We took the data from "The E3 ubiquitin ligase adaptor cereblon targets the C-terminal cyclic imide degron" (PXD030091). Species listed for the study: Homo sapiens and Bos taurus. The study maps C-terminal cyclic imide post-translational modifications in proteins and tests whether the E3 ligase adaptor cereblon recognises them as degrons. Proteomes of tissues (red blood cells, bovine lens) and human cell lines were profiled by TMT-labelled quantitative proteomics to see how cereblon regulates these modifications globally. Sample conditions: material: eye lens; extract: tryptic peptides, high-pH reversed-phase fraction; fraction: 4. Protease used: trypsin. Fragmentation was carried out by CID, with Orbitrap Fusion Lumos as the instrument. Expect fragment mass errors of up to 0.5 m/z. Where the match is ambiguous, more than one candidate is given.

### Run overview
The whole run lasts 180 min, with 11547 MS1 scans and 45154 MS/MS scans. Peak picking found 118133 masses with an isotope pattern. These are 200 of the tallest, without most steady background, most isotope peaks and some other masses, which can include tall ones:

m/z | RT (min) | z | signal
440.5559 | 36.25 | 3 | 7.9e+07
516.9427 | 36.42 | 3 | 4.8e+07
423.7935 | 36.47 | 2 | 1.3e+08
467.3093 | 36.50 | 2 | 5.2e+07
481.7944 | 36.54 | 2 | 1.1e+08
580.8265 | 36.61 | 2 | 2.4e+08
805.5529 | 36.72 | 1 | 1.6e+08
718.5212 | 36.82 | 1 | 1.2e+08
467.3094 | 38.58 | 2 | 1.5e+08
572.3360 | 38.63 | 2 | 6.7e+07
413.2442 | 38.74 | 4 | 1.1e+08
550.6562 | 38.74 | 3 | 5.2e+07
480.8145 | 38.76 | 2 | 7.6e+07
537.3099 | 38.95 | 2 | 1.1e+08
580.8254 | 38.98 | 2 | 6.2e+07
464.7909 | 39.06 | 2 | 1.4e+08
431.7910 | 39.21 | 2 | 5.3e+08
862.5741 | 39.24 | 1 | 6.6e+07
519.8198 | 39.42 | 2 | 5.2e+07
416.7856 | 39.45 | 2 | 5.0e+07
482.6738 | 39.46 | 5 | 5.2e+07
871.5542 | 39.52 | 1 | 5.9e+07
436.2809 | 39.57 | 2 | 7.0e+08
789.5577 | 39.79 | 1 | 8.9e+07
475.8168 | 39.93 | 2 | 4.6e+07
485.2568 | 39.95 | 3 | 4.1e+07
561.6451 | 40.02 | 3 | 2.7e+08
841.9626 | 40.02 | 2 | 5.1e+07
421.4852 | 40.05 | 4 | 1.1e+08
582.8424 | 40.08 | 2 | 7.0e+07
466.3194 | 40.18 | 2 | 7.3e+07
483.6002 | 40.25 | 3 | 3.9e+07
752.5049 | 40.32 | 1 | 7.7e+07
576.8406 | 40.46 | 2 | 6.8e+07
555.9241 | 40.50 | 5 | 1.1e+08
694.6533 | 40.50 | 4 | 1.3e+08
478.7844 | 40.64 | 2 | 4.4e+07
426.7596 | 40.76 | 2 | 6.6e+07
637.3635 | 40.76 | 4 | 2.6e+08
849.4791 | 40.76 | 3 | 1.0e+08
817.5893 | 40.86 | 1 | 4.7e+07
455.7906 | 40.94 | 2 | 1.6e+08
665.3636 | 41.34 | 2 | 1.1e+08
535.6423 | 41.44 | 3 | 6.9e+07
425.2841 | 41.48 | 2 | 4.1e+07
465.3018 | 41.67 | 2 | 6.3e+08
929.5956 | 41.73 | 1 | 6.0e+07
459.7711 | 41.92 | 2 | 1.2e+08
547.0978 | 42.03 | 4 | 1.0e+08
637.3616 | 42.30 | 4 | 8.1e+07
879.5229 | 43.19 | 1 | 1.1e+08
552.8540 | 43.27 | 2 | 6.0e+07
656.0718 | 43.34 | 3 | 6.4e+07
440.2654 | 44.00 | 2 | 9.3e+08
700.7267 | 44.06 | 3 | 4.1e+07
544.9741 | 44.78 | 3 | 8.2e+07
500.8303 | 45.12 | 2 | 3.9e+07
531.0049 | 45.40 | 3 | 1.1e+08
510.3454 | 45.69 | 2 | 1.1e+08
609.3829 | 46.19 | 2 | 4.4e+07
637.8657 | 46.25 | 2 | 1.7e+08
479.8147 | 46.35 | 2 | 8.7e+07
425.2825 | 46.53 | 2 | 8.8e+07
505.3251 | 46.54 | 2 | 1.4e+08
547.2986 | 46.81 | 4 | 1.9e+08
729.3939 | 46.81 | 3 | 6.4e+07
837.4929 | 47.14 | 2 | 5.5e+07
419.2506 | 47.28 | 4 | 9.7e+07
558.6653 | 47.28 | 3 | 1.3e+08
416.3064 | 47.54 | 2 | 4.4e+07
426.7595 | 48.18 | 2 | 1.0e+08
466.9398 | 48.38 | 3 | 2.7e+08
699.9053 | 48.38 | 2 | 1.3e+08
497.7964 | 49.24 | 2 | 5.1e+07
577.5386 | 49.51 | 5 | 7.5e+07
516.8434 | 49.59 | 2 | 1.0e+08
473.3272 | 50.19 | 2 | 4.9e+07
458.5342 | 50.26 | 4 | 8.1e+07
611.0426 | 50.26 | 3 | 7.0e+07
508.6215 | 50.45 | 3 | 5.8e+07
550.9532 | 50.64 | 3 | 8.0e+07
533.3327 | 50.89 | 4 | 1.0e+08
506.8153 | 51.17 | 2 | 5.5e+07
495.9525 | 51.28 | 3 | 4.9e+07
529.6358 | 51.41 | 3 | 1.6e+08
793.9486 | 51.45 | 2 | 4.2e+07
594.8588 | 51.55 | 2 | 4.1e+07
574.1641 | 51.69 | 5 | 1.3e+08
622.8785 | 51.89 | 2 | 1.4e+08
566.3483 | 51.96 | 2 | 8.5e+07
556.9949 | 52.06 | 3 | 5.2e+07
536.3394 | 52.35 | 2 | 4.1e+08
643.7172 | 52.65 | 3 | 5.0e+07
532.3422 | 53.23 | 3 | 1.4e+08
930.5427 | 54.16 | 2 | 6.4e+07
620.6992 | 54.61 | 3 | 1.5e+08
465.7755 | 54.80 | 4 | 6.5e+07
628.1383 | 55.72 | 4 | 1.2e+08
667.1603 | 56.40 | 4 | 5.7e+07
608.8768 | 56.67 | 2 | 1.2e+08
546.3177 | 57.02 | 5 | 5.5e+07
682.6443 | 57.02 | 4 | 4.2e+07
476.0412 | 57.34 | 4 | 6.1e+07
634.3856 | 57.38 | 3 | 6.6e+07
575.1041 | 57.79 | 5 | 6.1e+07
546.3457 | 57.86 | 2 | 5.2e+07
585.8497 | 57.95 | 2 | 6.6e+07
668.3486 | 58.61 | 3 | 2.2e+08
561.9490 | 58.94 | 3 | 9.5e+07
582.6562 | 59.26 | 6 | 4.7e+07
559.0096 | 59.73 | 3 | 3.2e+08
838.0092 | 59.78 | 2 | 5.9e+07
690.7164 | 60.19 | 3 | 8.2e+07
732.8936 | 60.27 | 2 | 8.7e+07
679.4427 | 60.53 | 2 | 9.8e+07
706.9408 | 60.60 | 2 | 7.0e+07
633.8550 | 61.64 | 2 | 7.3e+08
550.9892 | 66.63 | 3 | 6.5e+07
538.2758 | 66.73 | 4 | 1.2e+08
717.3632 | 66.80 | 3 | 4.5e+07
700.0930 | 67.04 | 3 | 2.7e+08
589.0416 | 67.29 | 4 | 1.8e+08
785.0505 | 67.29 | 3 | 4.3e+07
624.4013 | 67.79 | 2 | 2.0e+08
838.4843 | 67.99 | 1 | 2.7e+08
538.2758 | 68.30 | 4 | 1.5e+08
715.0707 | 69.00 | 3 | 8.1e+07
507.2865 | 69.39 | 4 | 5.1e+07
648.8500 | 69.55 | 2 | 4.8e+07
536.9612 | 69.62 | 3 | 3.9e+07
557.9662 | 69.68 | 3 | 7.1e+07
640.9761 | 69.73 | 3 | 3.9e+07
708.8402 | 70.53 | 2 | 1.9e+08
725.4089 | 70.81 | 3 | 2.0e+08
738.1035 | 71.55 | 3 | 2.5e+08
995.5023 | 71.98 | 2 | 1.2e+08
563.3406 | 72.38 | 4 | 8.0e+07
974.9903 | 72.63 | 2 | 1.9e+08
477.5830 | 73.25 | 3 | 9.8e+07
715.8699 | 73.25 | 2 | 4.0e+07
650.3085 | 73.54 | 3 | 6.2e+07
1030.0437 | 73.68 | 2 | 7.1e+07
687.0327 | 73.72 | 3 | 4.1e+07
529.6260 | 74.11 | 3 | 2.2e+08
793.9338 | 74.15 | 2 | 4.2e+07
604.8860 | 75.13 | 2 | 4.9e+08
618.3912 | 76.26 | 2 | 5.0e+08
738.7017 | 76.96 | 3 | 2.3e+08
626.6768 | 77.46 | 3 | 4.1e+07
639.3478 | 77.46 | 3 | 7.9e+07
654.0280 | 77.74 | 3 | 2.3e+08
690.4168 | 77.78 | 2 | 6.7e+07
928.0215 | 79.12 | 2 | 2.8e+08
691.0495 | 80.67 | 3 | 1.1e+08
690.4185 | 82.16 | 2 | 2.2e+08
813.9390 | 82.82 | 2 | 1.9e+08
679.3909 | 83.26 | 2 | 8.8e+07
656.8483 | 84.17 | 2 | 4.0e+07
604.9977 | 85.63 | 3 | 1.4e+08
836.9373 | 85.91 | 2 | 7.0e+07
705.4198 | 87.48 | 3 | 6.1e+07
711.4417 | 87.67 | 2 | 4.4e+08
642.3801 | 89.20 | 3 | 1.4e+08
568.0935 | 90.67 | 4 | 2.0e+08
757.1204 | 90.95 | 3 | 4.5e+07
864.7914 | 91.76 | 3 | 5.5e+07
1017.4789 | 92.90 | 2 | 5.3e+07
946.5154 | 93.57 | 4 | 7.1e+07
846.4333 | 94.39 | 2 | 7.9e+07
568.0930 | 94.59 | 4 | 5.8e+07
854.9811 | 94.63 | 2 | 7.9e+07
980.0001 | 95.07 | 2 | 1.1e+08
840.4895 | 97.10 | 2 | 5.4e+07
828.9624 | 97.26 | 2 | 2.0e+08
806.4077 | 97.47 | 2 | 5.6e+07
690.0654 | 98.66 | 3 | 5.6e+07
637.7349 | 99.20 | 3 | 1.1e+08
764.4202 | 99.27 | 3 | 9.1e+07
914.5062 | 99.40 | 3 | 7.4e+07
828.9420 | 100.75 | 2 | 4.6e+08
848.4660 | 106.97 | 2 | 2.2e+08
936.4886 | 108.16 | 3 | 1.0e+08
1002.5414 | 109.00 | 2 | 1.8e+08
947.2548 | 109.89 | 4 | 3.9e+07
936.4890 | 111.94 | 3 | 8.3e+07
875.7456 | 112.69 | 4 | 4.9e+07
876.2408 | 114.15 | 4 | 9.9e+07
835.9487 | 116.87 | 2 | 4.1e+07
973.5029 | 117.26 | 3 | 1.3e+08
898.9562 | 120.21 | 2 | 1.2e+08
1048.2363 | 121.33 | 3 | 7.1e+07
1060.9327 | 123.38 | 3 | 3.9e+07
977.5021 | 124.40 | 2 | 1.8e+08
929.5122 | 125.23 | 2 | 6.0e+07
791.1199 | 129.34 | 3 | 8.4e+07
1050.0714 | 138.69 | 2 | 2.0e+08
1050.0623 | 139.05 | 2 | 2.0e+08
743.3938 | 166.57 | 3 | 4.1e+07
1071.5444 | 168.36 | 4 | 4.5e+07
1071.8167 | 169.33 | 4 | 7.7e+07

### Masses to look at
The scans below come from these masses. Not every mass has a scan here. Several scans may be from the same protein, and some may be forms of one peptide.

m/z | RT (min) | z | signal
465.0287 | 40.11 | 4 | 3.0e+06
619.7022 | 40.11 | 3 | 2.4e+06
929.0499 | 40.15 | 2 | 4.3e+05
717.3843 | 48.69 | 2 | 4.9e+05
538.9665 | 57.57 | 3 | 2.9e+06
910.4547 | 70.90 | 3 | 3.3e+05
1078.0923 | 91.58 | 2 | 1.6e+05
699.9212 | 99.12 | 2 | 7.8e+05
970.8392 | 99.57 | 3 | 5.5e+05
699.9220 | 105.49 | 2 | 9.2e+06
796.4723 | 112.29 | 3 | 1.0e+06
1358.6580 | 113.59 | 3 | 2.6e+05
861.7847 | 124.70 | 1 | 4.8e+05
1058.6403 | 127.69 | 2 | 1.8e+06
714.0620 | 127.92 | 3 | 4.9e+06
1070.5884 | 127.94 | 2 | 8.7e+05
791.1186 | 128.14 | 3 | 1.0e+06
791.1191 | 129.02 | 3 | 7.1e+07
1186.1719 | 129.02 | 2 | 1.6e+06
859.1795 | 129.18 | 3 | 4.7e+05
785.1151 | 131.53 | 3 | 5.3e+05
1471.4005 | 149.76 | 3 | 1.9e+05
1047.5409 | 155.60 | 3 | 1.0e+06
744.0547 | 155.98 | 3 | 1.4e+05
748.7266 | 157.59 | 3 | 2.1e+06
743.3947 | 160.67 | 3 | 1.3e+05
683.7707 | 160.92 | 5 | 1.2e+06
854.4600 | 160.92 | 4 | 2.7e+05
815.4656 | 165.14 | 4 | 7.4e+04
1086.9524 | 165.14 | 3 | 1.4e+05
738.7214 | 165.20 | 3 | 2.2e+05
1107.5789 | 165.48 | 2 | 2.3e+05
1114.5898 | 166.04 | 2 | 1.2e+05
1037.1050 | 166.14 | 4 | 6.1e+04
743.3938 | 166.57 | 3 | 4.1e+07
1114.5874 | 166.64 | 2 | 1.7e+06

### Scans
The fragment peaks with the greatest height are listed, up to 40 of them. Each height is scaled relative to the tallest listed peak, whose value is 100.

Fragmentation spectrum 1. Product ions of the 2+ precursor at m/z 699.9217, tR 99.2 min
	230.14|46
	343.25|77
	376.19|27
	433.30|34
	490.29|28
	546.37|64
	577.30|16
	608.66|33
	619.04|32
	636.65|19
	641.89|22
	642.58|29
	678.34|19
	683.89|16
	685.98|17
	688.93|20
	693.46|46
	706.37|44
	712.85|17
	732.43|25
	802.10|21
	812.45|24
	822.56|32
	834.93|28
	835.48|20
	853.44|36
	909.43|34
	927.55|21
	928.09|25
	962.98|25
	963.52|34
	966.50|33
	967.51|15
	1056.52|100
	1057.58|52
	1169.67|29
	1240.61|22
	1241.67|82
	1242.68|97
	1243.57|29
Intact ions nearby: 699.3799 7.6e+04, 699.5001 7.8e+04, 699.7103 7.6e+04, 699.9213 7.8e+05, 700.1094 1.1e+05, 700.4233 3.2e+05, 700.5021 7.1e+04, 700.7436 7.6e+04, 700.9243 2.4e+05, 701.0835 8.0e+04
Proposed peptides:
* [TMT6plex]-LFSEFLGK[TMT6plex] - 99%
From: Glutathione S-transferase Mu 1 (GSTM1, Q9N0V4)
Annotated peaks: 343.25 b1, 376.19 y1, 433.30 y2, 490.29 b2, 546.37 y3, 577.30 b3, 678.34 a4, 693.46 y4, 706.37 b4, 822.56 y5, 835.48 b5-H2O, 853.44 b5, 909.43 y6, 966.50 b6, 967.51 b6+i, 1056.52 y7, 1057.58 y7+i

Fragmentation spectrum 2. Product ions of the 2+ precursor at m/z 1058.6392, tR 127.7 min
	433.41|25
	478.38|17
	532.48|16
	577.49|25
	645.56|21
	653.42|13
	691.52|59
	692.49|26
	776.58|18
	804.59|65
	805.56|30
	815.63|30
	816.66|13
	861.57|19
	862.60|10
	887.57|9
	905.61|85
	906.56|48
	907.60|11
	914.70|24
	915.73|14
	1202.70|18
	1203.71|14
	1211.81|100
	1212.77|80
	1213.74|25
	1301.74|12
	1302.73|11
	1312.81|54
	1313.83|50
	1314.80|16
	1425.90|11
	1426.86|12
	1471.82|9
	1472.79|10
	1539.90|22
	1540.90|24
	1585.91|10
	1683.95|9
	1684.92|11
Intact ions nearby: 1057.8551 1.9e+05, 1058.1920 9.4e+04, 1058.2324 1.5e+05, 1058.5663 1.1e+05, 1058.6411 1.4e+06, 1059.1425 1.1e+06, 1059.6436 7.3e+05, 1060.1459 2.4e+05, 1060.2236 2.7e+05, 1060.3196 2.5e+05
Proposed peptides:
* [TMT6plex]-TFVNITPAEVGILVGK[TMT6plex] - 99%
From: Profilin-1 (PFN1, P02584)
Annotated peaks: 433.41 y2, 478.38 b2, 532.48 y3, 577.49 b3, 645.56 y4, 691.52 b4, 692.49 b4+i, 776.58 a5, 804.59 b5, 805.56 b5+i, 815.63 y6, 816.66 y6+i, 887.57 b6-H2O, 905.61 b6, 906.56 b6+i, 914.70 y7, 915.73 y7+i, 1202.70 b9, 1203.71 b9+i, 1211.81 y10, 1212.77 y10+i, 1301.74 b10, 1302.73 b10+i, 1312.81 y11, 1313.83 y11+i, 1425.90 y12, 1426.86 y12+i, 1471.82 b12, 1472.79 b12+i, 1539.90 y13, 1540.90 y13+i, 1683.95 b14, 1684.92 b14+i

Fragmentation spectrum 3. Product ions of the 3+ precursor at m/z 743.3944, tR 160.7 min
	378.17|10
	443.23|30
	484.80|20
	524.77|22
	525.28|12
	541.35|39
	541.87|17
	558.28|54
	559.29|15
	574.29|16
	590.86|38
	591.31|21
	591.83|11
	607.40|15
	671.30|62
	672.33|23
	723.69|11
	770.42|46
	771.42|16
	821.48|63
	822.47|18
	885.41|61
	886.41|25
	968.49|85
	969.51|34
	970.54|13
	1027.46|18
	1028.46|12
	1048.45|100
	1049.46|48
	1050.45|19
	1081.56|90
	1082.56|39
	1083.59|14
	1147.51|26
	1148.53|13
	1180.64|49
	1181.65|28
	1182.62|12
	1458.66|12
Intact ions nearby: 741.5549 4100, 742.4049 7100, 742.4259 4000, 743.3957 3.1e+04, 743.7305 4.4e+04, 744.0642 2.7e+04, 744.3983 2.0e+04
Proposed peptides:
* [TMT6plex]-LTYVDFLVYDVLDMHR - 99%
From: Glutathione S-transferase Mu 1 (GSTM1, Q9N0V4)
Annotated peaks: 443.23 y3, 484.80 b6²⁺, 524.77 y8²⁺, 541.35 y13³⁺ or b7²⁺, 558.28 y4, 559.29 y4+i, 574.29 y9²⁺, 590.86 b8²⁺, 607.40 b3, 671.30 y5, 770.42 y6, 771.42 y6+i, 821.48 b5, 822.47 b5+i, 885.41 y7, 886.41 y7+i, 968.49 b6, 969.51 b6+i, 1027.46 b15²⁺, 1048.45 y8, 1049.46 y8+i, 1081.56 b7, 1082.56 b7+i, 1147.51 y9, 1148.53 y9+i, 1180.64 b8, 1181.65 b8+i, 1458.66 b10

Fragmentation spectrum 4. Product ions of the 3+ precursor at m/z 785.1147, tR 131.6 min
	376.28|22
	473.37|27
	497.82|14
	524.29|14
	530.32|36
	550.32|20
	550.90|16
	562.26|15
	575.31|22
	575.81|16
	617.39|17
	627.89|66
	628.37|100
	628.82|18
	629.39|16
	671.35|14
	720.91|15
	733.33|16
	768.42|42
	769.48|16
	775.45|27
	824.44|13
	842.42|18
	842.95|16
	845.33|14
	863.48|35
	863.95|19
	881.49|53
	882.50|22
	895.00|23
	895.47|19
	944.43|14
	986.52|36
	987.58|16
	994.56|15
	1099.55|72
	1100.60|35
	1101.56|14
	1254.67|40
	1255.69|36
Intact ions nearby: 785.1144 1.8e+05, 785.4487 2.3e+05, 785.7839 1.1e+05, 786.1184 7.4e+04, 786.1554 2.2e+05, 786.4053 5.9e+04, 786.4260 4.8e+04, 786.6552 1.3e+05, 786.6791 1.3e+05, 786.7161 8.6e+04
Proposed peptides:
* [TMT6plex]-LGLDFPNLPYLID[Dehydrated]GTHK[TMT6plex] - 85%
From: Glutathione S-transferase Mu 1 (GSTM1, Q9N0V4) (or a close relative)
Annotated peaks: 376.28 y1, 497.82 y7²⁺, 550.32 b8²⁺, 627.89 y9²⁺, 628.37 b4, 671.35 y4, 768.42 y5, 769.48 y5+i, 775.45 b5, 842.42 b13²⁺, 863.48 y13²⁺, 881.49 y6, 882.50 y6+i, 986.52 b7, 987.58 b7+i, 994.56 y7, 1099.55 b8, 1100.60 b8+i, 1254.67 y9, 1255.69 y9+i

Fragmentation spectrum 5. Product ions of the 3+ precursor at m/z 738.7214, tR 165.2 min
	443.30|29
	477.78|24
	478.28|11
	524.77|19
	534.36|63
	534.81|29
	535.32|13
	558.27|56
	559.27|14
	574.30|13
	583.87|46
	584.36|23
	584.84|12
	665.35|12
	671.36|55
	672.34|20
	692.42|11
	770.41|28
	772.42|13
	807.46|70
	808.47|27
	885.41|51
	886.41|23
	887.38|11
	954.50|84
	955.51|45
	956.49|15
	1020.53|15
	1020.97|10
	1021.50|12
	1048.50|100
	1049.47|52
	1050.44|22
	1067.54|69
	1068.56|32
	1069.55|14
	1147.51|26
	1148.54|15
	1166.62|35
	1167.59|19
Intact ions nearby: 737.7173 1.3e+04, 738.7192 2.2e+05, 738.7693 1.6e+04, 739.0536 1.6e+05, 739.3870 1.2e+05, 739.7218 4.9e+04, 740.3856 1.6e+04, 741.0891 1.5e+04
Proposed peptides:
* [TMT6plex]-LSYVDFLVYDVLDMHR - 99%
From: a variant or close relative of Glutathione S-transferase Mu 1 (GSTM1, Q9N0V4)
Annotated peaks: 443.30 y3, 477.78 b6²⁺, 524.77 y8²⁺, 534.36 b7²⁺, 558.27 y4, 559.27 y4+i, 574.30 y9²⁺, 583.87 b8²⁺, 665.35 b9²⁺, 671.36 y5, 672.34 y5+i, 692.42 b4, 770.41 y6, 772.42 b11²⁺, 807.46 b5, 808.47 b5+i, 885.41 y7, 886.41 y7+i, 954.50 b6, 955.51 b6+i, 1020.53 b15²⁺, 1048.50 y8, 1049.47 y8+i, 1067.54 b7, 1068.56 b7+i, 1147.51 y9, 1148.54 y9+i, 1166.62 b8, 1167.59 b8+i

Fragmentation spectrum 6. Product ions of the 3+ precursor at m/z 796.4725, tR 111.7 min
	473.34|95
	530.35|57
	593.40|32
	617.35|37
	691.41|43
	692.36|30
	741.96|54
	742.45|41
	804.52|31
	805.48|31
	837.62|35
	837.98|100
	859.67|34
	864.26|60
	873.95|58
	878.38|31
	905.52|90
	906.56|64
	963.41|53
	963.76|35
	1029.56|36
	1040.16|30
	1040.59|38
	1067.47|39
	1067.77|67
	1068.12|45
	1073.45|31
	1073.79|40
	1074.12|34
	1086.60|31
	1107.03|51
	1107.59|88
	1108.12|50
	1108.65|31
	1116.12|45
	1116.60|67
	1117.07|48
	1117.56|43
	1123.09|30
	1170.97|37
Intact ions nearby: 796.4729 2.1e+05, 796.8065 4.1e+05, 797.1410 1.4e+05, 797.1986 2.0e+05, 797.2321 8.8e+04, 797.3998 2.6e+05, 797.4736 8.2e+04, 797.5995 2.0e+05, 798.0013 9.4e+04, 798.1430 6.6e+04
Compared with scan 2, this peptide measures about 271.13 Da heavier. Shared peaks include scan 2's b4, b5 and b6. Moved by the same mass: scan 2's y6 to 1086.60 (y8 here).
Proposed peptides:
* [TMT6plex]-TFVNITPAEVGILVGK[TMT6plex]DR - 90%
From: Profilin-1 (PFN1, P02584)
Annotated peaks: 593.40 y9²⁺, 691.41 b4, 741.96 y12²⁺, 804.52 b5, 905.52 b6, 906.56 b6+i, 1029.56 y7 or y17²⁺, 1086.60 y8, 1107.59 b17²⁺

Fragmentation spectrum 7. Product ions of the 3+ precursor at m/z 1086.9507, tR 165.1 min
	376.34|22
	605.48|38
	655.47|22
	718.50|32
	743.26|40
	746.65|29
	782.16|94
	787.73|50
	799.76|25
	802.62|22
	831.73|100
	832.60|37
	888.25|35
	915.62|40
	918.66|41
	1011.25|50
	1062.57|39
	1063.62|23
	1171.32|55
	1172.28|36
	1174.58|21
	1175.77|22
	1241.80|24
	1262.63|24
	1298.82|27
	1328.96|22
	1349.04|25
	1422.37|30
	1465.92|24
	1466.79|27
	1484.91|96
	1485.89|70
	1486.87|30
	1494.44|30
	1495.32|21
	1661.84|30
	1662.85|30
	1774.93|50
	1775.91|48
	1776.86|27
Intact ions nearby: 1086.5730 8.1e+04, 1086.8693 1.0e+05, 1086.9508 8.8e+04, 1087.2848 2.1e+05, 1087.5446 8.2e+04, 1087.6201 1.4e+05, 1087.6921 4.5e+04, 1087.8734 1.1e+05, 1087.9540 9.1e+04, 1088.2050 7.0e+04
Proposed peptides:
* [TMT6plex]-NPTLFIFAENDAVIPLEQVSLLTQK[TMT6plex] - 99%
From: Carboxymethylenebutenolidase homolog (CMBL, A0AAA9S4I6)
Annotated peaks: 376.34 y1, 605.48 y3, 655.47 b4, 718.50 y4, 743.26 y11²⁺, 746.65 b11²⁺, 782.16 b12²⁺, 799.76 y12²⁺, 802.62 b5, 831.73 y5 or b13²⁺, 888.25 b14²⁺, 915.62 b6, 918.66 y6, 1062.57 b7, 1171.32 b19²⁺, 1262.63 b9, 1466.79 y11-H2O, 1484.91 y11, 1485.89 y11+i, 1661.84 b13, 1662.85 b13+i, 1774.93 b14, 1775.91 b14+i

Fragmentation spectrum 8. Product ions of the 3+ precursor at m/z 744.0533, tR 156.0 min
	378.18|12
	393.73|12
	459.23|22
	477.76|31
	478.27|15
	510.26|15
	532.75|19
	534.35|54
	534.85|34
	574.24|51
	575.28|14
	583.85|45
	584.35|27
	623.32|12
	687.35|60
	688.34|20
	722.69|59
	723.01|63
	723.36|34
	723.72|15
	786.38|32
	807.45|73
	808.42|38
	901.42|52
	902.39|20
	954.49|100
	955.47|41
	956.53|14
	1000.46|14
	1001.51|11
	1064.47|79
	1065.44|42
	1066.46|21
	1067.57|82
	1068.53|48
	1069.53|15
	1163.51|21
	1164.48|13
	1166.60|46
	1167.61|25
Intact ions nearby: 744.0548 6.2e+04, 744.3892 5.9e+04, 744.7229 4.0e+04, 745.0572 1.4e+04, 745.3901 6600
Relative to scan 5, this peptide measures about 16.00 Da heavier. Recurring here: that scan's b5, b6, b7, b8 and b8²⁺. Moved by the same mass: scan 5's y3 to 459.23, y4 to 574.24, y5 to 687.35, y6 to 786.38, y7 to 901.42.
Proposed peptides:
* [TMT6plex]-LSYVDFLVYDVLDM[Oxidation]HR - 98%
From: a variant or close relative of Glutathione S-transferase Mu 1 (GSTM1, Q9N0V4)
Annotated peaks: 393.73 y6²⁺, 459.23 y3, 532.75 y8²⁺, 574.24 y4, 583.85 b8²⁺, 687.35 y5, 688.34 y5+i, 723.01 b10²⁺, 786.38 y6, 807.45 b5, 808.42 b5+i, 901.42 y7, 902.39 y7+i, 954.49 b6, 955.47 b6+i, 1064.47 y8, 1065.44 y8+i, 1067.57 b7, 1068.53 b7+i, 1163.51 y9, 1164.48 y9+i, 1166.60 b8, 1167.61 b8+i

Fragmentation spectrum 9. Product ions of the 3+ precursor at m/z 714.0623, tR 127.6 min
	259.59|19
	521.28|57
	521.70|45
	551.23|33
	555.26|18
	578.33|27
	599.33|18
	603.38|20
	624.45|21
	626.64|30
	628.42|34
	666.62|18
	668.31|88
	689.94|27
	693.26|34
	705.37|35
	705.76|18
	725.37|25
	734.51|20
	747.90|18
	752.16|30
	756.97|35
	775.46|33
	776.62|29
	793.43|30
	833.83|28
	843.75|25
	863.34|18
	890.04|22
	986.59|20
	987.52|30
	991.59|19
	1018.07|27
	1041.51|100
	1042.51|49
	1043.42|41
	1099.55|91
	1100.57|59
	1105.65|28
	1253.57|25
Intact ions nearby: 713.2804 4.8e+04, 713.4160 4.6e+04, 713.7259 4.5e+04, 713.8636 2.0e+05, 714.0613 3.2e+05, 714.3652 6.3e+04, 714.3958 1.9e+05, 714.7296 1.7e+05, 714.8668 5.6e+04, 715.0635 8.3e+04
Proposed peptides:
* [TMT6plex]-LGLDFPNLPYLIDGAHR - 90%
From: a variant or close relative of Glutathione S-transferase Mu 1 (GSTM1, Q9N0V4)
Annotated peaks: 521.28 y9²⁺, 555.26 y5, 599.33 b9²⁺, 628.42 b4, 668.31 y6, 747.90 y13-H2O²⁺, 756.97 y13²⁺, 775.46 b5, 793.43 b12²⁺, 986.59 b7, 1041.51 y9, 1042.51 y9+i, 1099.55 b8, 1100.57 b8+i

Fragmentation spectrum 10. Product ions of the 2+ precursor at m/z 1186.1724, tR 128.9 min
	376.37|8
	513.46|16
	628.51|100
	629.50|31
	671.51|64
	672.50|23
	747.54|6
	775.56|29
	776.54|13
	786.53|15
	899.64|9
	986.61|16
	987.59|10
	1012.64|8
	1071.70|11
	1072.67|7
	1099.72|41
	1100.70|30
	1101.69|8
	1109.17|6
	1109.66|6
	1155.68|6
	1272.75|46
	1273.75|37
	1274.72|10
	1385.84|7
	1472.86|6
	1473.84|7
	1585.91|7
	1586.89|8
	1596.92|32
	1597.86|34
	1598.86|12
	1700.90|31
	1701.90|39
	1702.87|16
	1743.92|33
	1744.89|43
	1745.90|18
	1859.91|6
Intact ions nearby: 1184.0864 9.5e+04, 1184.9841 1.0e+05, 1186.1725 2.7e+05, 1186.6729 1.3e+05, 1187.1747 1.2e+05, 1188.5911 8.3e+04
Relative to scan 4, this peptide measures about 18.01 Da heavier. Shared peaks include scan 4's b4, b5, b7, b8, y1 and y4. Moved by the same mass: scan 4's y5 to 786.53, y6 to 899.64, y7 to 1012.64, y9 to 1272.75.
Proposed peptides:
* [TMT6plex]-LGLDFPNLPYLIDGTHK[TMT6plex] - 99%
From: Glutathione S-transferase Mu 1 (GSTM1, Q9N0V4) (or a close relative)
Annotated peaks: 376.37 y1, 513.46 y2 or b3, 628.51 b4, 629.50 b4+i, 671.51 y4, 672.50 y4+i, 747.54 a5, 775.56 b5, 776.54 b5+i, 786.53 y5, 899.64 y6, 986.61 b7, 987.59 b7+i, 1012.64 y7, 1071.70 a8, 1099.72 b8, 1100.70 b8+i, 1272.75 y9, 1273.75 y9+i, 1385.84 y10, 1472.86 b11, 1473.84 b11+i, 1585.91 b12, 1586.89 b12+i, 1596.92 y12, 1597.86 y12+i, 1700.90 b13, 1701.90 b13+i, 1743.92 y13, 1744.89 y13+i

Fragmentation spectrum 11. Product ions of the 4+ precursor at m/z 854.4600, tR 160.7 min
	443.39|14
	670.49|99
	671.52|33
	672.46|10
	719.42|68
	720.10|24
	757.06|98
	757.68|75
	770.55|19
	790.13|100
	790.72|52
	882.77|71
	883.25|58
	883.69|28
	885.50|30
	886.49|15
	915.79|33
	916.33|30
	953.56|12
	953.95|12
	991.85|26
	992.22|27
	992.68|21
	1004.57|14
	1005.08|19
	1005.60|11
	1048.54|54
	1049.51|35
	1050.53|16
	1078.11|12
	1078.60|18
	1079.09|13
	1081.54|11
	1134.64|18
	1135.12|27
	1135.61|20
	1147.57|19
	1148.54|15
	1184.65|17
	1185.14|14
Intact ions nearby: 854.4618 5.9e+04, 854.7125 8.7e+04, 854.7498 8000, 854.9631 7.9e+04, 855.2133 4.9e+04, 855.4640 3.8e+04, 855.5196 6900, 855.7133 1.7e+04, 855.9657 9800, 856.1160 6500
Relative to scan 3, this peptide measures about 1186.65 Da heavier. Shared peaks include scan 3's y6, y7, y8 and y9. Shifted by that mass, divided by the ion's charge: scan 3's b6²⁺ to 1078.11 (b14²⁺ here), b8²⁺ to 1184.65 (b16²⁺ here).
Proposed peptides:
* [TMT6plex]-RPWFAGDK[TMT6plex]LTYVDFLVYDVLDMHR - 90%
From: Glutathione S-transferase Mu 1 (GSTM1, Q9N0V4)
Annotated peaks: 443.39 y3 or y7²⁺, 670.49 b13³⁺, 719.42 b14³⁺, 757.06 b15³⁺, 770.55 y6, 790.13 b16³⁺, 882.77 b18³⁺, 885.50 y7, 886.49 y7+i, 915.79 b19³⁺, 916.33 y21³⁺, 953.56 b20³⁺, 991.85 b21³⁺ or y16-NH3²⁺, 1004.57 b13²⁺, 1048.54 y8, 1049.51 y8+i, 1078.11 b14²⁺, 1135.12 b15²⁺, 1147.57 y9, 1148.54 y9+i, 1184.65 b16²⁺

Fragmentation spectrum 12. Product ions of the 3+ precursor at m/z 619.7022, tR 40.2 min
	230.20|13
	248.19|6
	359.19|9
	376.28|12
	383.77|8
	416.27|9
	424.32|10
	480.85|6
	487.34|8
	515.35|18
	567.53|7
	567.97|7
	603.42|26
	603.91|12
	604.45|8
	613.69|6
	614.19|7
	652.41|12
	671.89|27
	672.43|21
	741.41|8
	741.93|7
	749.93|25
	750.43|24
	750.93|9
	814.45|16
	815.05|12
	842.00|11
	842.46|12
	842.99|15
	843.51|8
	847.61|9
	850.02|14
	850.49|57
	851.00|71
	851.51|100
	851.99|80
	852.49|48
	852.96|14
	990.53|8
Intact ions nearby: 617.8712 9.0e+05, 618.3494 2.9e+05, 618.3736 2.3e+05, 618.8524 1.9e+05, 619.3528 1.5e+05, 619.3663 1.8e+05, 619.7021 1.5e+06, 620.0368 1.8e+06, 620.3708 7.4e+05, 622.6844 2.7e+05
Proposed peptides:
* [TMT6plex]-EGVHGGMINK[TMT6plex]K[TMT6plex] - 99%
From: Profilin-1 (PFN1, P02584)
Annotated peaks: 376.28 y1, 383.77 b6²⁺ or y6³⁺, 416.27 b2, 424.32 y3²⁺, 480.85 y4²⁺, 487.34 a3, 515.35 b3, 603.42 y7²⁺, 613.69 parent-H2O³⁺, 652.41 b4, 671.89 y8²⁺, 741.41 b10²⁺, 749.93 y10²⁺, 847.61 y3

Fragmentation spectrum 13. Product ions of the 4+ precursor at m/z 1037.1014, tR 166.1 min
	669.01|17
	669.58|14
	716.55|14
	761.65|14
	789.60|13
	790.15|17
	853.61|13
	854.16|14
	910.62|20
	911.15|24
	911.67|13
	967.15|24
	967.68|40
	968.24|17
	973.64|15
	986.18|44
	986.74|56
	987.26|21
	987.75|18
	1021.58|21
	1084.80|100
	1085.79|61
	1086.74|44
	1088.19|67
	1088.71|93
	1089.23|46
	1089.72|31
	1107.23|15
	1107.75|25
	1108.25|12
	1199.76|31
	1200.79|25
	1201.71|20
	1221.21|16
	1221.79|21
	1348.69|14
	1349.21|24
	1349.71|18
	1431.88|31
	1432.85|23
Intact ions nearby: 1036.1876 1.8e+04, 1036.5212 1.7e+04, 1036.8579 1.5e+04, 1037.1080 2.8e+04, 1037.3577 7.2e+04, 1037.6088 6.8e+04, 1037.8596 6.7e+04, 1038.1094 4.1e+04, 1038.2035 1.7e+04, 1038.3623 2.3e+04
Proposed peptides:
* [TMT6plex]-IAELEMGLLHLQQNIEIPEISLPIHPIITNVAK[TMT6plex] - 99%
From: Cytoplasmic dynein 1 heavy chain 1 (DYNC1H1, E1BDX8)
Annotated peaks: 669.01 b10²⁺, 716.55 y11²⁺ or b11-H2O²⁺, 761.65 y5, 789.60 b12²⁺, 853.61 b13²⁺, 910.62 b14²⁺, 967.15 b15²⁺, 973.64 b7, 986.18 y16²⁺, 987.75 y7, 1021.58 b25³⁺, 1084.80 y8, 1085.79 y8+i, 1088.19 b17²⁺, 1107.23 y18²⁺, 1199.76 b9, 1200.79 b9+i, 1221.21 y20²⁺, 1221.79 y9, 1431.88 y11, 1432.85 y11+i

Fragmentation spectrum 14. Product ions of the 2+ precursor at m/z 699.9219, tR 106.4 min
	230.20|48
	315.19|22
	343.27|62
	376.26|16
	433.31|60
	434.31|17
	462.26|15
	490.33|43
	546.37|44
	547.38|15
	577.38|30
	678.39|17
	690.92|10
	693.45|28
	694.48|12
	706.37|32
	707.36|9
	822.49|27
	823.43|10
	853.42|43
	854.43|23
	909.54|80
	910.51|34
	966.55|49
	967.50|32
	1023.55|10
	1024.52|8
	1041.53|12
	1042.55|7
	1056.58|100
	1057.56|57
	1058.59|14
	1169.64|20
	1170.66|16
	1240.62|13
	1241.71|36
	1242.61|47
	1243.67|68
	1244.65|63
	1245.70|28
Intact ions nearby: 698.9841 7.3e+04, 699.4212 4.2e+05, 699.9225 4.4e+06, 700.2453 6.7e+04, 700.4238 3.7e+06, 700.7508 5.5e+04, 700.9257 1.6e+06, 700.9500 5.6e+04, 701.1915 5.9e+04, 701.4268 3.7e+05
The same precursor as scan 1, but 7 min later. Recurring here: scan 1's b6, y1, y2, y3, y4, y5, y6 and y7.
Proposed peptides:
* [TMT6plex]-LFSEFLGK[TMT6plex] - 99%
From: Glutathione S-transferase Mu 1 (GSTM1, Q9N0V4)
Annotated peaks: 315.19 a1, 343.27 b1, 376.26 y1, 433.31 y2, 434.31 y2+i, 462.26 a2, 490.33 b2, 546.37 y3, 547.38 y3+i, 577.38 b3, 678.39 a4, 690.92 parent-H2O²⁺, 693.45 y4, 694.48 y4+i, 706.37 b4, 707.36 b4+i, 822.49 y5, 823.43 y5+i, 853.42 b5, 854.43 b5+i, 909.54 y6, 910.51 y6+i, 966.55 b6, 967.50 b6+i, 1023.55 b7, 1024.52 b7+i, 1056.58 y7, 1057.56 y7+i

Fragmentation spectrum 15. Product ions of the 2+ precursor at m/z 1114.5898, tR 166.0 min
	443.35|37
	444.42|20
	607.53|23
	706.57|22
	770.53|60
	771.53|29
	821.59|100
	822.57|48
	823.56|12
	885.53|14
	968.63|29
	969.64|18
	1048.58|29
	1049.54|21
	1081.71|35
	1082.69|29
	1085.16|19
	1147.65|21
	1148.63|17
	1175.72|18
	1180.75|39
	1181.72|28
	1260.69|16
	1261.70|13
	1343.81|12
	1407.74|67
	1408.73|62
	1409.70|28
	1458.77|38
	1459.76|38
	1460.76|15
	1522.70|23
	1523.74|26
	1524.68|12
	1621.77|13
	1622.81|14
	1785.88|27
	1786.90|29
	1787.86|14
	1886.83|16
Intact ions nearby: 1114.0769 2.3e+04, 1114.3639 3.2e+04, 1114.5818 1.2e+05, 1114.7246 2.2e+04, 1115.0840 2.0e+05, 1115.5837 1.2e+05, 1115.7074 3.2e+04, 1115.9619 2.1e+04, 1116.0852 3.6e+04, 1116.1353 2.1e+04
Same neutral mass as scan 3, at another charge, but 5 min later. Shared peaks include scan 3's b7, b8, b10, y3, y6, y7, y8 and y9.
Proposed peptides:
* [TMT6plex]-LTYVDFLVYDVLDMHR - 90%
From: Glutathione S-transferase Mu 1 (GSTM1, Q9N0V4)
Annotated peaks: 443.35 y3, 444.42 b2, 607.53 b3, 706.57 b4, 770.53 y6, 771.53 y6+i, 821.59 b5, 822.57 b5+i, 885.53 y7, 968.63 b6, 969.64 b6+i, 1048.58 y8, 1049.54 y8+i, 1081.71 b7, 1082.69 b7+i, 1147.65 y9, 1148.63 y9+i, 1180.75 b8, 1181.72 b8+i, 1260.69 y10, 1261.70 y10+i, 1343.81 b9, 1407.74 y11, 1408.73 y11+i, 1458.77 b10, 1459.76 b10+i, 1522.70 y12, 1523.74 y12+i, 1621.77 y13, 1622.81 y13+i

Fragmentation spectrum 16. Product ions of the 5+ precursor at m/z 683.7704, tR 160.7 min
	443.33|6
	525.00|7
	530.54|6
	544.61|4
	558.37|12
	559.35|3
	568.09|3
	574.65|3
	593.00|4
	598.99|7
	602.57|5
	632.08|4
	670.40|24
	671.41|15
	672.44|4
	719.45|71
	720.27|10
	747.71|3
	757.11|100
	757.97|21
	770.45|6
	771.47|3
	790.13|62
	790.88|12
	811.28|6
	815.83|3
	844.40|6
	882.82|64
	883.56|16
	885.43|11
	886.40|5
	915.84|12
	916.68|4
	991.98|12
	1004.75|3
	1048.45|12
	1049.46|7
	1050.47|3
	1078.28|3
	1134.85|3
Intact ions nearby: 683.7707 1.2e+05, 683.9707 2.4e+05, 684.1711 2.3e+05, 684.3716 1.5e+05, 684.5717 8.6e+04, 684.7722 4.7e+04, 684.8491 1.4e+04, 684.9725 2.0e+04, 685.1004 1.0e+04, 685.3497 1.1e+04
Same neutral mass as scan 11, at another charge and at about the same time. The peaks in common include that scan's b15²⁺, b15³⁺, b16³⁺, b18³⁺, b19³⁺, y6, y7 and y8.
Proposed peptides:
* [TMT6plex]-RPWFAGDK[TMT6plex]LTYVDFLVYDVLDMHR - 90%
From: Glutathione S-transferase Mu 1 (GSTM1, Q9N0V4)
Annotated peaks: 525.00 y8²⁺, 530.54 b7²⁺, 558.37 y4, 559.35 y4+i, 670.40 b13³⁺, 719.45 b14³⁺, 757.11 b15³⁺, 770.45 y6, 771.47 y6+i, 790.13 b16³⁺, 882.82 b18³⁺, 885.43 y7, 886.40 y7+i, 915.84 b19³⁺, 991.98 b21³⁺ or y16-NH3²⁺, 1048.45 y8, 1049.46 y8+i, 1078.28 b14²⁺, 1134.85 b15²⁺

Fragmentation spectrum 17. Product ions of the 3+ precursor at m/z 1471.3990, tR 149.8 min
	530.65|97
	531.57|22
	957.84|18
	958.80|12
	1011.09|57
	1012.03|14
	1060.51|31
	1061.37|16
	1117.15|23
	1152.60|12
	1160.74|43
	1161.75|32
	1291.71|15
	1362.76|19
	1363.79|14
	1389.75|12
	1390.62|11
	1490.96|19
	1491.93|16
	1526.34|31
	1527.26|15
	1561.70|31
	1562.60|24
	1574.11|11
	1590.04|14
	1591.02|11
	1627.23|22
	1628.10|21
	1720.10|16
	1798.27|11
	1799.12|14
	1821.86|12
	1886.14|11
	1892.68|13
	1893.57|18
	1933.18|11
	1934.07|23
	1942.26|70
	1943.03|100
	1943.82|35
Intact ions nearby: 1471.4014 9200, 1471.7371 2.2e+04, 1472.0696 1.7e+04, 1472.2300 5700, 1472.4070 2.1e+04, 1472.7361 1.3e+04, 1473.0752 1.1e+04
Proposed peptides:
* [Acetyl]-AGWNAYIDNLMADGTC[Carbamidomethyl]QDAAIVGYK[TMT6plex]DSPSVWAAVPGK[TMT6plex] - 90%
From: Profilin-1 (PFN1, P02584)
Annotated peaks: 530.65 y3, 531.57 y3+i, 957.84 y7, 958.80 y7+i, 1011.09 b18-H2O²⁺, 1060.51 y16²⁺, 1152.60 y18²⁺, 1160.74 b10, 1161.75 b10+i, 1291.71 b11, 1362.76 b12, 1363.79 b12+i, 1561.70 y26²⁺, 1627.23 y27²⁺, 1798.27 y30²⁺, 1892.68 b33²⁺, 1933.18 b34-H2O²⁺, 1942.26 b34²⁺

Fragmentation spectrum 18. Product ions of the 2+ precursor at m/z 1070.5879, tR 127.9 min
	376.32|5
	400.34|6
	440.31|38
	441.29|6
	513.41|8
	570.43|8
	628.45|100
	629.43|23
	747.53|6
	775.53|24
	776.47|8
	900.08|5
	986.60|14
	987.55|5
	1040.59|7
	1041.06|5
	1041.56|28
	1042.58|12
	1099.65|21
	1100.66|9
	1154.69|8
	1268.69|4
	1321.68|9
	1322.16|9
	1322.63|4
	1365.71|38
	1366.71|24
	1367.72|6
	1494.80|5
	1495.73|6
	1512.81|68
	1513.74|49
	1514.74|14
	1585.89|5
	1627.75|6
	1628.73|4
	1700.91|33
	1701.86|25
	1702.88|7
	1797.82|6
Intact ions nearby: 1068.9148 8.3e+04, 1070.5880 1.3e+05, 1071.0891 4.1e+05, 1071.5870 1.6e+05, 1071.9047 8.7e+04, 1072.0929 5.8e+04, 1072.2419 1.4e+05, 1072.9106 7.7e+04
The same neutral mass as scan 9, at another charge and at about the same time. The peaks in common include scan 9's b4, b5, b7, b8 and y9.
Proposed peptides:
* [TMT6plex]-LGLDFPNLPYLIDGAHR - 99%
From: a variant or close relative of Glutathione S-transferase Mu 1 (GSTM1, Q9N0V4)
Annotated peaks: 400.34 b2, 440.31 y4, 441.29 y4+i, 513.41 b3, 628.45 b4, 629.43 b4+i, 747.53 a5, 775.53 b5, 776.47 b5+i, 986.60 b7, 987.55 b7+i, 1041.56 y9, 1042.58 y9+i, 1099.65 b8, 1100.66 b8+i, 1154.69 y10, 1268.69 y11, 1365.71 y12, 1366.71 y12+i, 1494.80 y13-H2O, 1495.73 y13-NH3, 1512.81 y13, 1513.74 y13+i, 1585.89 b12, 1627.75 y14, 1628.73 y14+i, 1700.91 b13, 1701.86 b13+i, 1797.82 y16

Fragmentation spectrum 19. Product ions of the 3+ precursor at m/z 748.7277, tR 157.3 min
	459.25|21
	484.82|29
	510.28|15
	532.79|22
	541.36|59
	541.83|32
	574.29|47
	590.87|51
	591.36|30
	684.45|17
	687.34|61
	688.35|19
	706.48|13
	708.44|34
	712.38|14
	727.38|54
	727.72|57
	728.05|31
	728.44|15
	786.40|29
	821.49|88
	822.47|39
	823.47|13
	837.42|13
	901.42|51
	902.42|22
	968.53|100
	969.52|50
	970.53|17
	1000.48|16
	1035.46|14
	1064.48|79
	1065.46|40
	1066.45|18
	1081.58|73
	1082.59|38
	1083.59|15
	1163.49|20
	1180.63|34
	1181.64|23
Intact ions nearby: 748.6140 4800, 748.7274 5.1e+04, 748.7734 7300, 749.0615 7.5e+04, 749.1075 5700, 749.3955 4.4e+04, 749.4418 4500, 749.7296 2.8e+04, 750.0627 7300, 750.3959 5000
Against scan 15, the neutral mass is about 16.00 Da heavier. The peaks in common include scan 15's b4, b5, b6, b7 and b8. Shifted by that mass: that scan's y3 to 459.25, y6 to 786.40, y7 to 901.42, y8 to 1064.48, y9 to 1163.49.
Proposed peptides:
* [TMT6plex]-LTYVDFLVYDVLDM[Oxidation]HR - 90%
From: Glutathione S-transferase Mu 1 (GSTM1, Q9N0V4)
Annotated peaks: 459.25 y3, 484.82 b6²⁺, 532.79 y8²⁺, 574.29 y4, 590.87 b8²⁺, 687.34 y5, 688.35 y5+i, 706.48 b4, 712.38 y11²⁺, 786.40 y6, 821.49 b5, 822.47 b5+i, 901.42 y7, 902.42 y7+i, 968.53 b6, 969.52 b6+i, 1035.46 b15²⁺, 1064.48 y8, 1065.46 y8+i, 1081.58 b7, 1082.59 b7+i, 1163.49 y9, 1180.63 b8, 1181.64 b8+i

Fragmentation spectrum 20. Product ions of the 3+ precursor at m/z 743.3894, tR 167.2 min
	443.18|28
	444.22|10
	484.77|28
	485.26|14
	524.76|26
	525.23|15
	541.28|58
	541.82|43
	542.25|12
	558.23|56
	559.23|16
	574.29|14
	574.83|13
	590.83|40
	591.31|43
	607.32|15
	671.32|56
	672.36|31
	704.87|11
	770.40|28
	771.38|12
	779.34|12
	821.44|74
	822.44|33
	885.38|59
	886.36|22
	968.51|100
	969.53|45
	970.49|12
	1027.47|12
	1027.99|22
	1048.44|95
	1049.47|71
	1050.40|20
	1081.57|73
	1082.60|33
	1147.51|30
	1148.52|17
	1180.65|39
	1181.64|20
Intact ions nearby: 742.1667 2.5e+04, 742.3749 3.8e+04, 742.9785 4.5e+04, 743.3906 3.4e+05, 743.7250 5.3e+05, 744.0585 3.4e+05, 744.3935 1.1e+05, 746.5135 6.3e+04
The same precursor as scan 3, but 7 min later. Recurring here: that scan's y4, y5, y6, y7, y8, y8²⁺, y9 and y9²⁺.
Proposed peptides:
* [TMT6plex]-LTYVDFLVYDVLDMHR - 99%
From: Glutathione S-transferase Mu 1 (GSTM1, Q9N0V4)
Annotated peaks: 443.18 y3, 484.77 b6²⁺, 524.76 y8²⁺, 558.23 y4, 559.23 y4+i, 574.29 y9²⁺, 591.31 b8²⁺, 607.32 b3, 671.32 y5, 770.40 y6, 771.38 y6+i, 779.34 b11²⁺, 821.44 b5, 822.44 b5+i, 885.38 y7, 886.36 y7+i, 968.51 b6, 969.53 b6+i, 1027.99 b15²⁺, 1048.44 y8, 1049.47 y8+i, 1081.57 b7, 1082.60 b7+i, 1147.51 y9, 1148.52 y9+i, 1180.65 b8, 1181.64 b8+i

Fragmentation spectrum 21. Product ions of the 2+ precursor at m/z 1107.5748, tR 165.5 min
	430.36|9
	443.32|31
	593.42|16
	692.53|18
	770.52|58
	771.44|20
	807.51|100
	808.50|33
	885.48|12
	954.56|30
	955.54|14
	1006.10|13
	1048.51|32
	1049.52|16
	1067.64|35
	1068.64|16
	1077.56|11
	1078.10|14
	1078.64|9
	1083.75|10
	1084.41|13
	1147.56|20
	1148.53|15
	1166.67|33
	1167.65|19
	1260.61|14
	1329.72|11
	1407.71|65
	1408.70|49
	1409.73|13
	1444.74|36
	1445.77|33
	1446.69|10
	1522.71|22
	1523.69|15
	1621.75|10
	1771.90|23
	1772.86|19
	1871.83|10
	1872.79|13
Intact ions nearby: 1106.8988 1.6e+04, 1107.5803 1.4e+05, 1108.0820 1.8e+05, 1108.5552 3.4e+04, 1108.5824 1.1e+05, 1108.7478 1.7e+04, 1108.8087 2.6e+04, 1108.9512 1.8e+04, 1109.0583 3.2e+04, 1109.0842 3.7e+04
Same neutral mass as scan 5, in a different charge state and at about the same time. Shared peaks include that scan's b6, b7, b8, y3, y6, y7, y8 and y9.
Proposed peptides:
* [TMT6plex]-LSYVDFLVYDVLDMHR - 99%
From: a variant or close relative of Glutathione S-transferase Mu 1 (GSTM1, Q9N0V4)
Annotated peaks: 430.36 b2, 443.32 y3, 593.42 b3, 692.53 b4, 770.52 y6, 771.44 y6+i, 807.51 b5, 808.50 b5+i, 885.48 y7, 954.56 b6, 955.54 b6+i, 1048.51 y8, 1067.64 b7, 1068.64 b7+i, 1147.56 y9, 1148.53 y9+i, 1166.67 b8, 1167.65 b8+i, 1260.61 y10, 1329.72 b9, 1407.71 y11, 1408.70 y11+i, 1444.74 b10, 1445.77 b10+i, 1522.71 y12, 1523.69 y12+i, 1621.75 y13, 1771.90 b13, 1772.86 b13+i, 1871.83 y15, 1872.79 y15+i

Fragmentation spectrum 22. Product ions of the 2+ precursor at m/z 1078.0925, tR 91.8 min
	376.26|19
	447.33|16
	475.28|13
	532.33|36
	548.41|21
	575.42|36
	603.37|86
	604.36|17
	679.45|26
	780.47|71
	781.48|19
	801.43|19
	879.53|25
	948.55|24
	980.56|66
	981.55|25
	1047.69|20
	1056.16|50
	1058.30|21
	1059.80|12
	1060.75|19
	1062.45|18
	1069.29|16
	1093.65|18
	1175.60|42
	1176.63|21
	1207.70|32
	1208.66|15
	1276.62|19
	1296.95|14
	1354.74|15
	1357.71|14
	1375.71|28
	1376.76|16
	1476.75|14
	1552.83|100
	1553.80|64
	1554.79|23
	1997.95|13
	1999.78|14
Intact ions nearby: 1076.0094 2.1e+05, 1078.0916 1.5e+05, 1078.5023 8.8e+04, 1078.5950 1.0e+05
Proposed peptides:
* [TMT6plex]-STGGAPTFNITVTMTAK[TMT6plex] - 99%
From: Profilin-1 (PFN1, P02584)
Annotated peaks: 376.26 y1, 447.33 y2 or a3, 475.28 b3, 532.33 b4, 548.41 y3, 575.42 a5, 603.37 b5, 679.45 y4, 780.47 y5, 781.48 y5+i, 801.43 b7, 879.53 y6, 948.55 b8, 980.56 y7, 981.55 y7+i, 1062.45 b9, 1069.29 parent-H2O²⁺, 1093.65 y8, 1175.60 b10, 1176.63 b10+i, 1207.70 y9, 1208.66 y9+i, 1276.62 b11, 1354.74 y10, 1357.71 b12-H2O, 1375.71 b12, 1376.76 b12+i, 1476.75 b13, 1552.83 y12, 1553.80 y12+i

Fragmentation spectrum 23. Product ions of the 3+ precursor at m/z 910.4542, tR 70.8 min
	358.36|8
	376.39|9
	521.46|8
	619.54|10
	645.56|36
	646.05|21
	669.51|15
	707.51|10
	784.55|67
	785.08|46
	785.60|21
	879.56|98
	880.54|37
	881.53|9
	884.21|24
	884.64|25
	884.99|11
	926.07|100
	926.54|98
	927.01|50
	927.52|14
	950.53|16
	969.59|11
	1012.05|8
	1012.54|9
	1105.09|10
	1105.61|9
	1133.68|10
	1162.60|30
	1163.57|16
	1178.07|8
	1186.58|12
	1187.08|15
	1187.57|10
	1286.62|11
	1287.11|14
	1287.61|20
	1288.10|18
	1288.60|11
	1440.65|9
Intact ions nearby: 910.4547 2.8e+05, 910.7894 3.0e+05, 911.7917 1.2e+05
Proposed peptides:
* [TMT6plex]-QYSVGDAPDYDRSQWLNEK[TMT6plex] - 99%
From: Glutathione S-transferase Mu 1 (GSTM1, Q9N0V4)
Annotated peaks: 358.36 b1, 376.39 y1, 521.46 b2, 619.54 y3, 645.56 y8²⁺, 707.51 b4, 784.55 y10²⁺, 879.56 b6, 880.54 b6+i, 926.07 y13²⁺, 950.53 b7, 1012.05 y15²⁺, 1105.09 y17²⁺, 1133.68 y7, 1162.60 b9, 1163.57 b9+i, 1186.58 y18²⁺, 1440.65 b11

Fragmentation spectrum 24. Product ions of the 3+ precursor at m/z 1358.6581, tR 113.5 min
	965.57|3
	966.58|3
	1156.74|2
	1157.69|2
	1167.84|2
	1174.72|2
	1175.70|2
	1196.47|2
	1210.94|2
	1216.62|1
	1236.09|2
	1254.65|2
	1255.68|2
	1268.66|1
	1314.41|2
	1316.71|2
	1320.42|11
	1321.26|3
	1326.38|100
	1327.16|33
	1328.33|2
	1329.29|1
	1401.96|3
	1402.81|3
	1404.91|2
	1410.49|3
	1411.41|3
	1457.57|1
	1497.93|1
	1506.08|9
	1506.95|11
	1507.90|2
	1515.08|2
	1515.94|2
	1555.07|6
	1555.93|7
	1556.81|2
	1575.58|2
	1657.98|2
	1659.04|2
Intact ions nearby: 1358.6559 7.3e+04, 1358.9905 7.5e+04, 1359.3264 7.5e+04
Proposed peptides: none found

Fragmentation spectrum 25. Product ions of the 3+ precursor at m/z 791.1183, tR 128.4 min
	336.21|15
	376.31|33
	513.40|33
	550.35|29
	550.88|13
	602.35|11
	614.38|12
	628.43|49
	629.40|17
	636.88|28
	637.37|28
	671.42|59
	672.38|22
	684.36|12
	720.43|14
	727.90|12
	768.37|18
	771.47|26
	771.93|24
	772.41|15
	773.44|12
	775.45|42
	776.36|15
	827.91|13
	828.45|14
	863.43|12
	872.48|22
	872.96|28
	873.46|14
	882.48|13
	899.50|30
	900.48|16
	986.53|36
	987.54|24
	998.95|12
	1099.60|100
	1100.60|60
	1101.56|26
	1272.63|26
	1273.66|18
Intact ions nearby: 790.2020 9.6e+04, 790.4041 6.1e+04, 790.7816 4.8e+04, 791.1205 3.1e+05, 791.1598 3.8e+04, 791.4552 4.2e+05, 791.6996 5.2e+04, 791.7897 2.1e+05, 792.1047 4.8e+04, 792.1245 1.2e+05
The same neutral mass as scan 10, at another charge and at about the same time. The peaks in common include that scan's b4, b5, b8, y1, y4, y6 and y9.
Proposed peptides:
* [TMT6plex]-LGLDFPNLPYLIDGTHK[TMT6plex] - 99%
From: Glutathione S-transferase Mu 1 (GSTM1, Q9N0V4) (or a close relative)
Annotated peaks: 336.21 y4²⁺, 376.31 y1, 513.40 b3 or y2, 550.35 b8²⁺, 614.38 y3, 628.43 b4, 629.40 b4+i, 636.88 y9²⁺, 671.42 y4, 672.38 y4+i, 684.36 y10-H2O²⁺, 727.90 b11-H2O²⁺, 768.37 y5-H2O, 775.45 b5, 776.36 b5+i, 872.96 y13²⁺, 882.48 y6-NH3, 899.50 y6, 900.48 y6+i, 986.53 b7 or y15²⁺, 998.95 b16²⁺, 1099.60 b8, 1100.60 b8+i, 1272.63 y9, 1273.66 y9+i

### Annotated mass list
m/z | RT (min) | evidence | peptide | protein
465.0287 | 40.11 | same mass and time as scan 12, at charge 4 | [TMT6plex]-EGVHGGMINK[TMT6plex]K[TMT6plex] | PFN1
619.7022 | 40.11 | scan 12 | [TMT6plex]-EGVHGGMINK[TMT6plex]K[TMT6plex] | PFN1
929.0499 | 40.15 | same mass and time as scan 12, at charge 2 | [TMT6plex]-EGVHGGMINK[TMT6plex]K[TMT6plex] | PFN1
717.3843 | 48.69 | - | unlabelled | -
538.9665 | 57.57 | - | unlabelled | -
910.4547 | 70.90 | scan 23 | [TMT6plex]-QYSVGDAPDYDRSQWLNEK[TMT6plex] | GSTM1
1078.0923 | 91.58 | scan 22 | [TMT6plex]-STGGAPTFNITVTMTAK[TMT6plex] | PFN1
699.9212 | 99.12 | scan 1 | [TMT6plex]-LFSEFLGK[TMT6plex] | GSTM1
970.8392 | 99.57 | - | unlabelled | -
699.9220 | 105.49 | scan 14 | [TMT6plex]-LFSEFLGK[TMT6plex] | GSTM1
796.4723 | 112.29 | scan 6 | [TMT6plex]-TFVNITPAEVGILVGK[TMT6plex]DR | PFN1
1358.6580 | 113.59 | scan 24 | unlabelled | -
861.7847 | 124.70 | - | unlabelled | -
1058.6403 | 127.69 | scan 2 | [TMT6plex]-TFVNITPAEVGILVGK[TMT6plex] | PFN1
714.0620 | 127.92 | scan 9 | [TMT6plex]-LGLDFPNLPYLIDGAHR | a variant or close relative of GSTM1
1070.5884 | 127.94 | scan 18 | [TMT6plex]-LGLDFPNLPYLIDGAHR | a variant or close relative of GSTM1
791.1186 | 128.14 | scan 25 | [TMT6plex]-LGLDFPNLPYLIDGTHK[TMT6plex] | GSTM1 (or a close relative)
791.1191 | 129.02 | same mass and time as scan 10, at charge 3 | [TMT6plex]-LGLDFPNLPYLIDGTHK[TMT6plex] | GSTM1 (or a close relative)
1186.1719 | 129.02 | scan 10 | [TMT6plex]-LGLDFPNLPYLIDGTHK[TMT6plex] | GSTM1 (or a close relative)
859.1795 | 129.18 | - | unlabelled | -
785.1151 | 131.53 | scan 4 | [TMT6plex]-LGLDFPNLPYLID[Dehydrated]GTHK[TMT6plex] | GSTM1 (or a close relative)
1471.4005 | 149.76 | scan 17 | [Acetyl]-AGWNAYIDNLMADGTC[Carbamidomethyl]QDAAIVGYK[TMT6plex]DSPSVWAAVPGK[TMT6plex] | PFN1
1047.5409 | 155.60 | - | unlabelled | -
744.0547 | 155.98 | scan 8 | [TMT6plex]-LSYVDFLVYDVLDM[Oxidation]HR | a variant or close relative of GSTM1
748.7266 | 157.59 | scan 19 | [TMT6plex]-LTYVDFLVYDVLDM[Oxidation]HR | GSTM1
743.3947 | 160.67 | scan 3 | [TMT6plex]-LTYVDFLVYDVLDMHR | GSTM1
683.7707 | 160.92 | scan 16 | [TMT6plex]-RPWFAGDK[TMT6plex]LTYVDFLVYDVLDMHR | GSTM1
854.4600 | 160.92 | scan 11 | [TMT6plex]-RPWFAGDK[TMT6plex]LTYVDFLVYDVLDMHR | GSTM1
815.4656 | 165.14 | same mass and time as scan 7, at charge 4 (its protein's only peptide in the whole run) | [TMT6plex]-NPTLFIFAENDAVIPLEQVSLLTQK[TMT6plex] | CMBL (rests on one peptide)
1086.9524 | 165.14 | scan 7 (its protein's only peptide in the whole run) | [TMT6plex]-NPTLFIFAENDAVIPLEQVSLLTQK[TMT6plex] | CMBL (rests on one peptide)
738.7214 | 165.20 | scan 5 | [TMT6plex]-LSYVDFLVYDVLDMHR | a variant or close relative of GSTM1
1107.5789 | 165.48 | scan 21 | [TMT6plex]-LSYVDFLVYDVLDMHR | a variant or close relative of GSTM1
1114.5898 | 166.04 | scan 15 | [TMT6plex]-LTYVDFLVYDVLDMHR | GSTM1
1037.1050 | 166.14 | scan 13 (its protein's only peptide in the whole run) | [TMT6plex]-IAELEMGLLHLQQNIEIPEISLPIHPIITNVAK[TMT6plex] | DYNC1H1 (rests on one peptide)
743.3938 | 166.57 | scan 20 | [TMT6plex]-LTYVDFLVYDVLDMHR | GSTM1
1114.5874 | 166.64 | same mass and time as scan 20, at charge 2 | [TMT6plex]-LTYVDFLVYDVLDMHR | GSTM1

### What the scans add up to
- Scans 1, 3, 4, 5, 8, 9, 10, 11, 14, 15, 16, 18, 19, 20, 21, 23 and 25: 7 peptides of Glutathione S-transferase Mu 1 (GSTM1, Q9N0V4) or of its close relatives.
- Scans 2, 6, 12, 17 and 22: 5 peptides of Profilin-1 (PFN1, P02584). These scans cover residues 2-56, 92-108 and 117-127 of its 140 residues.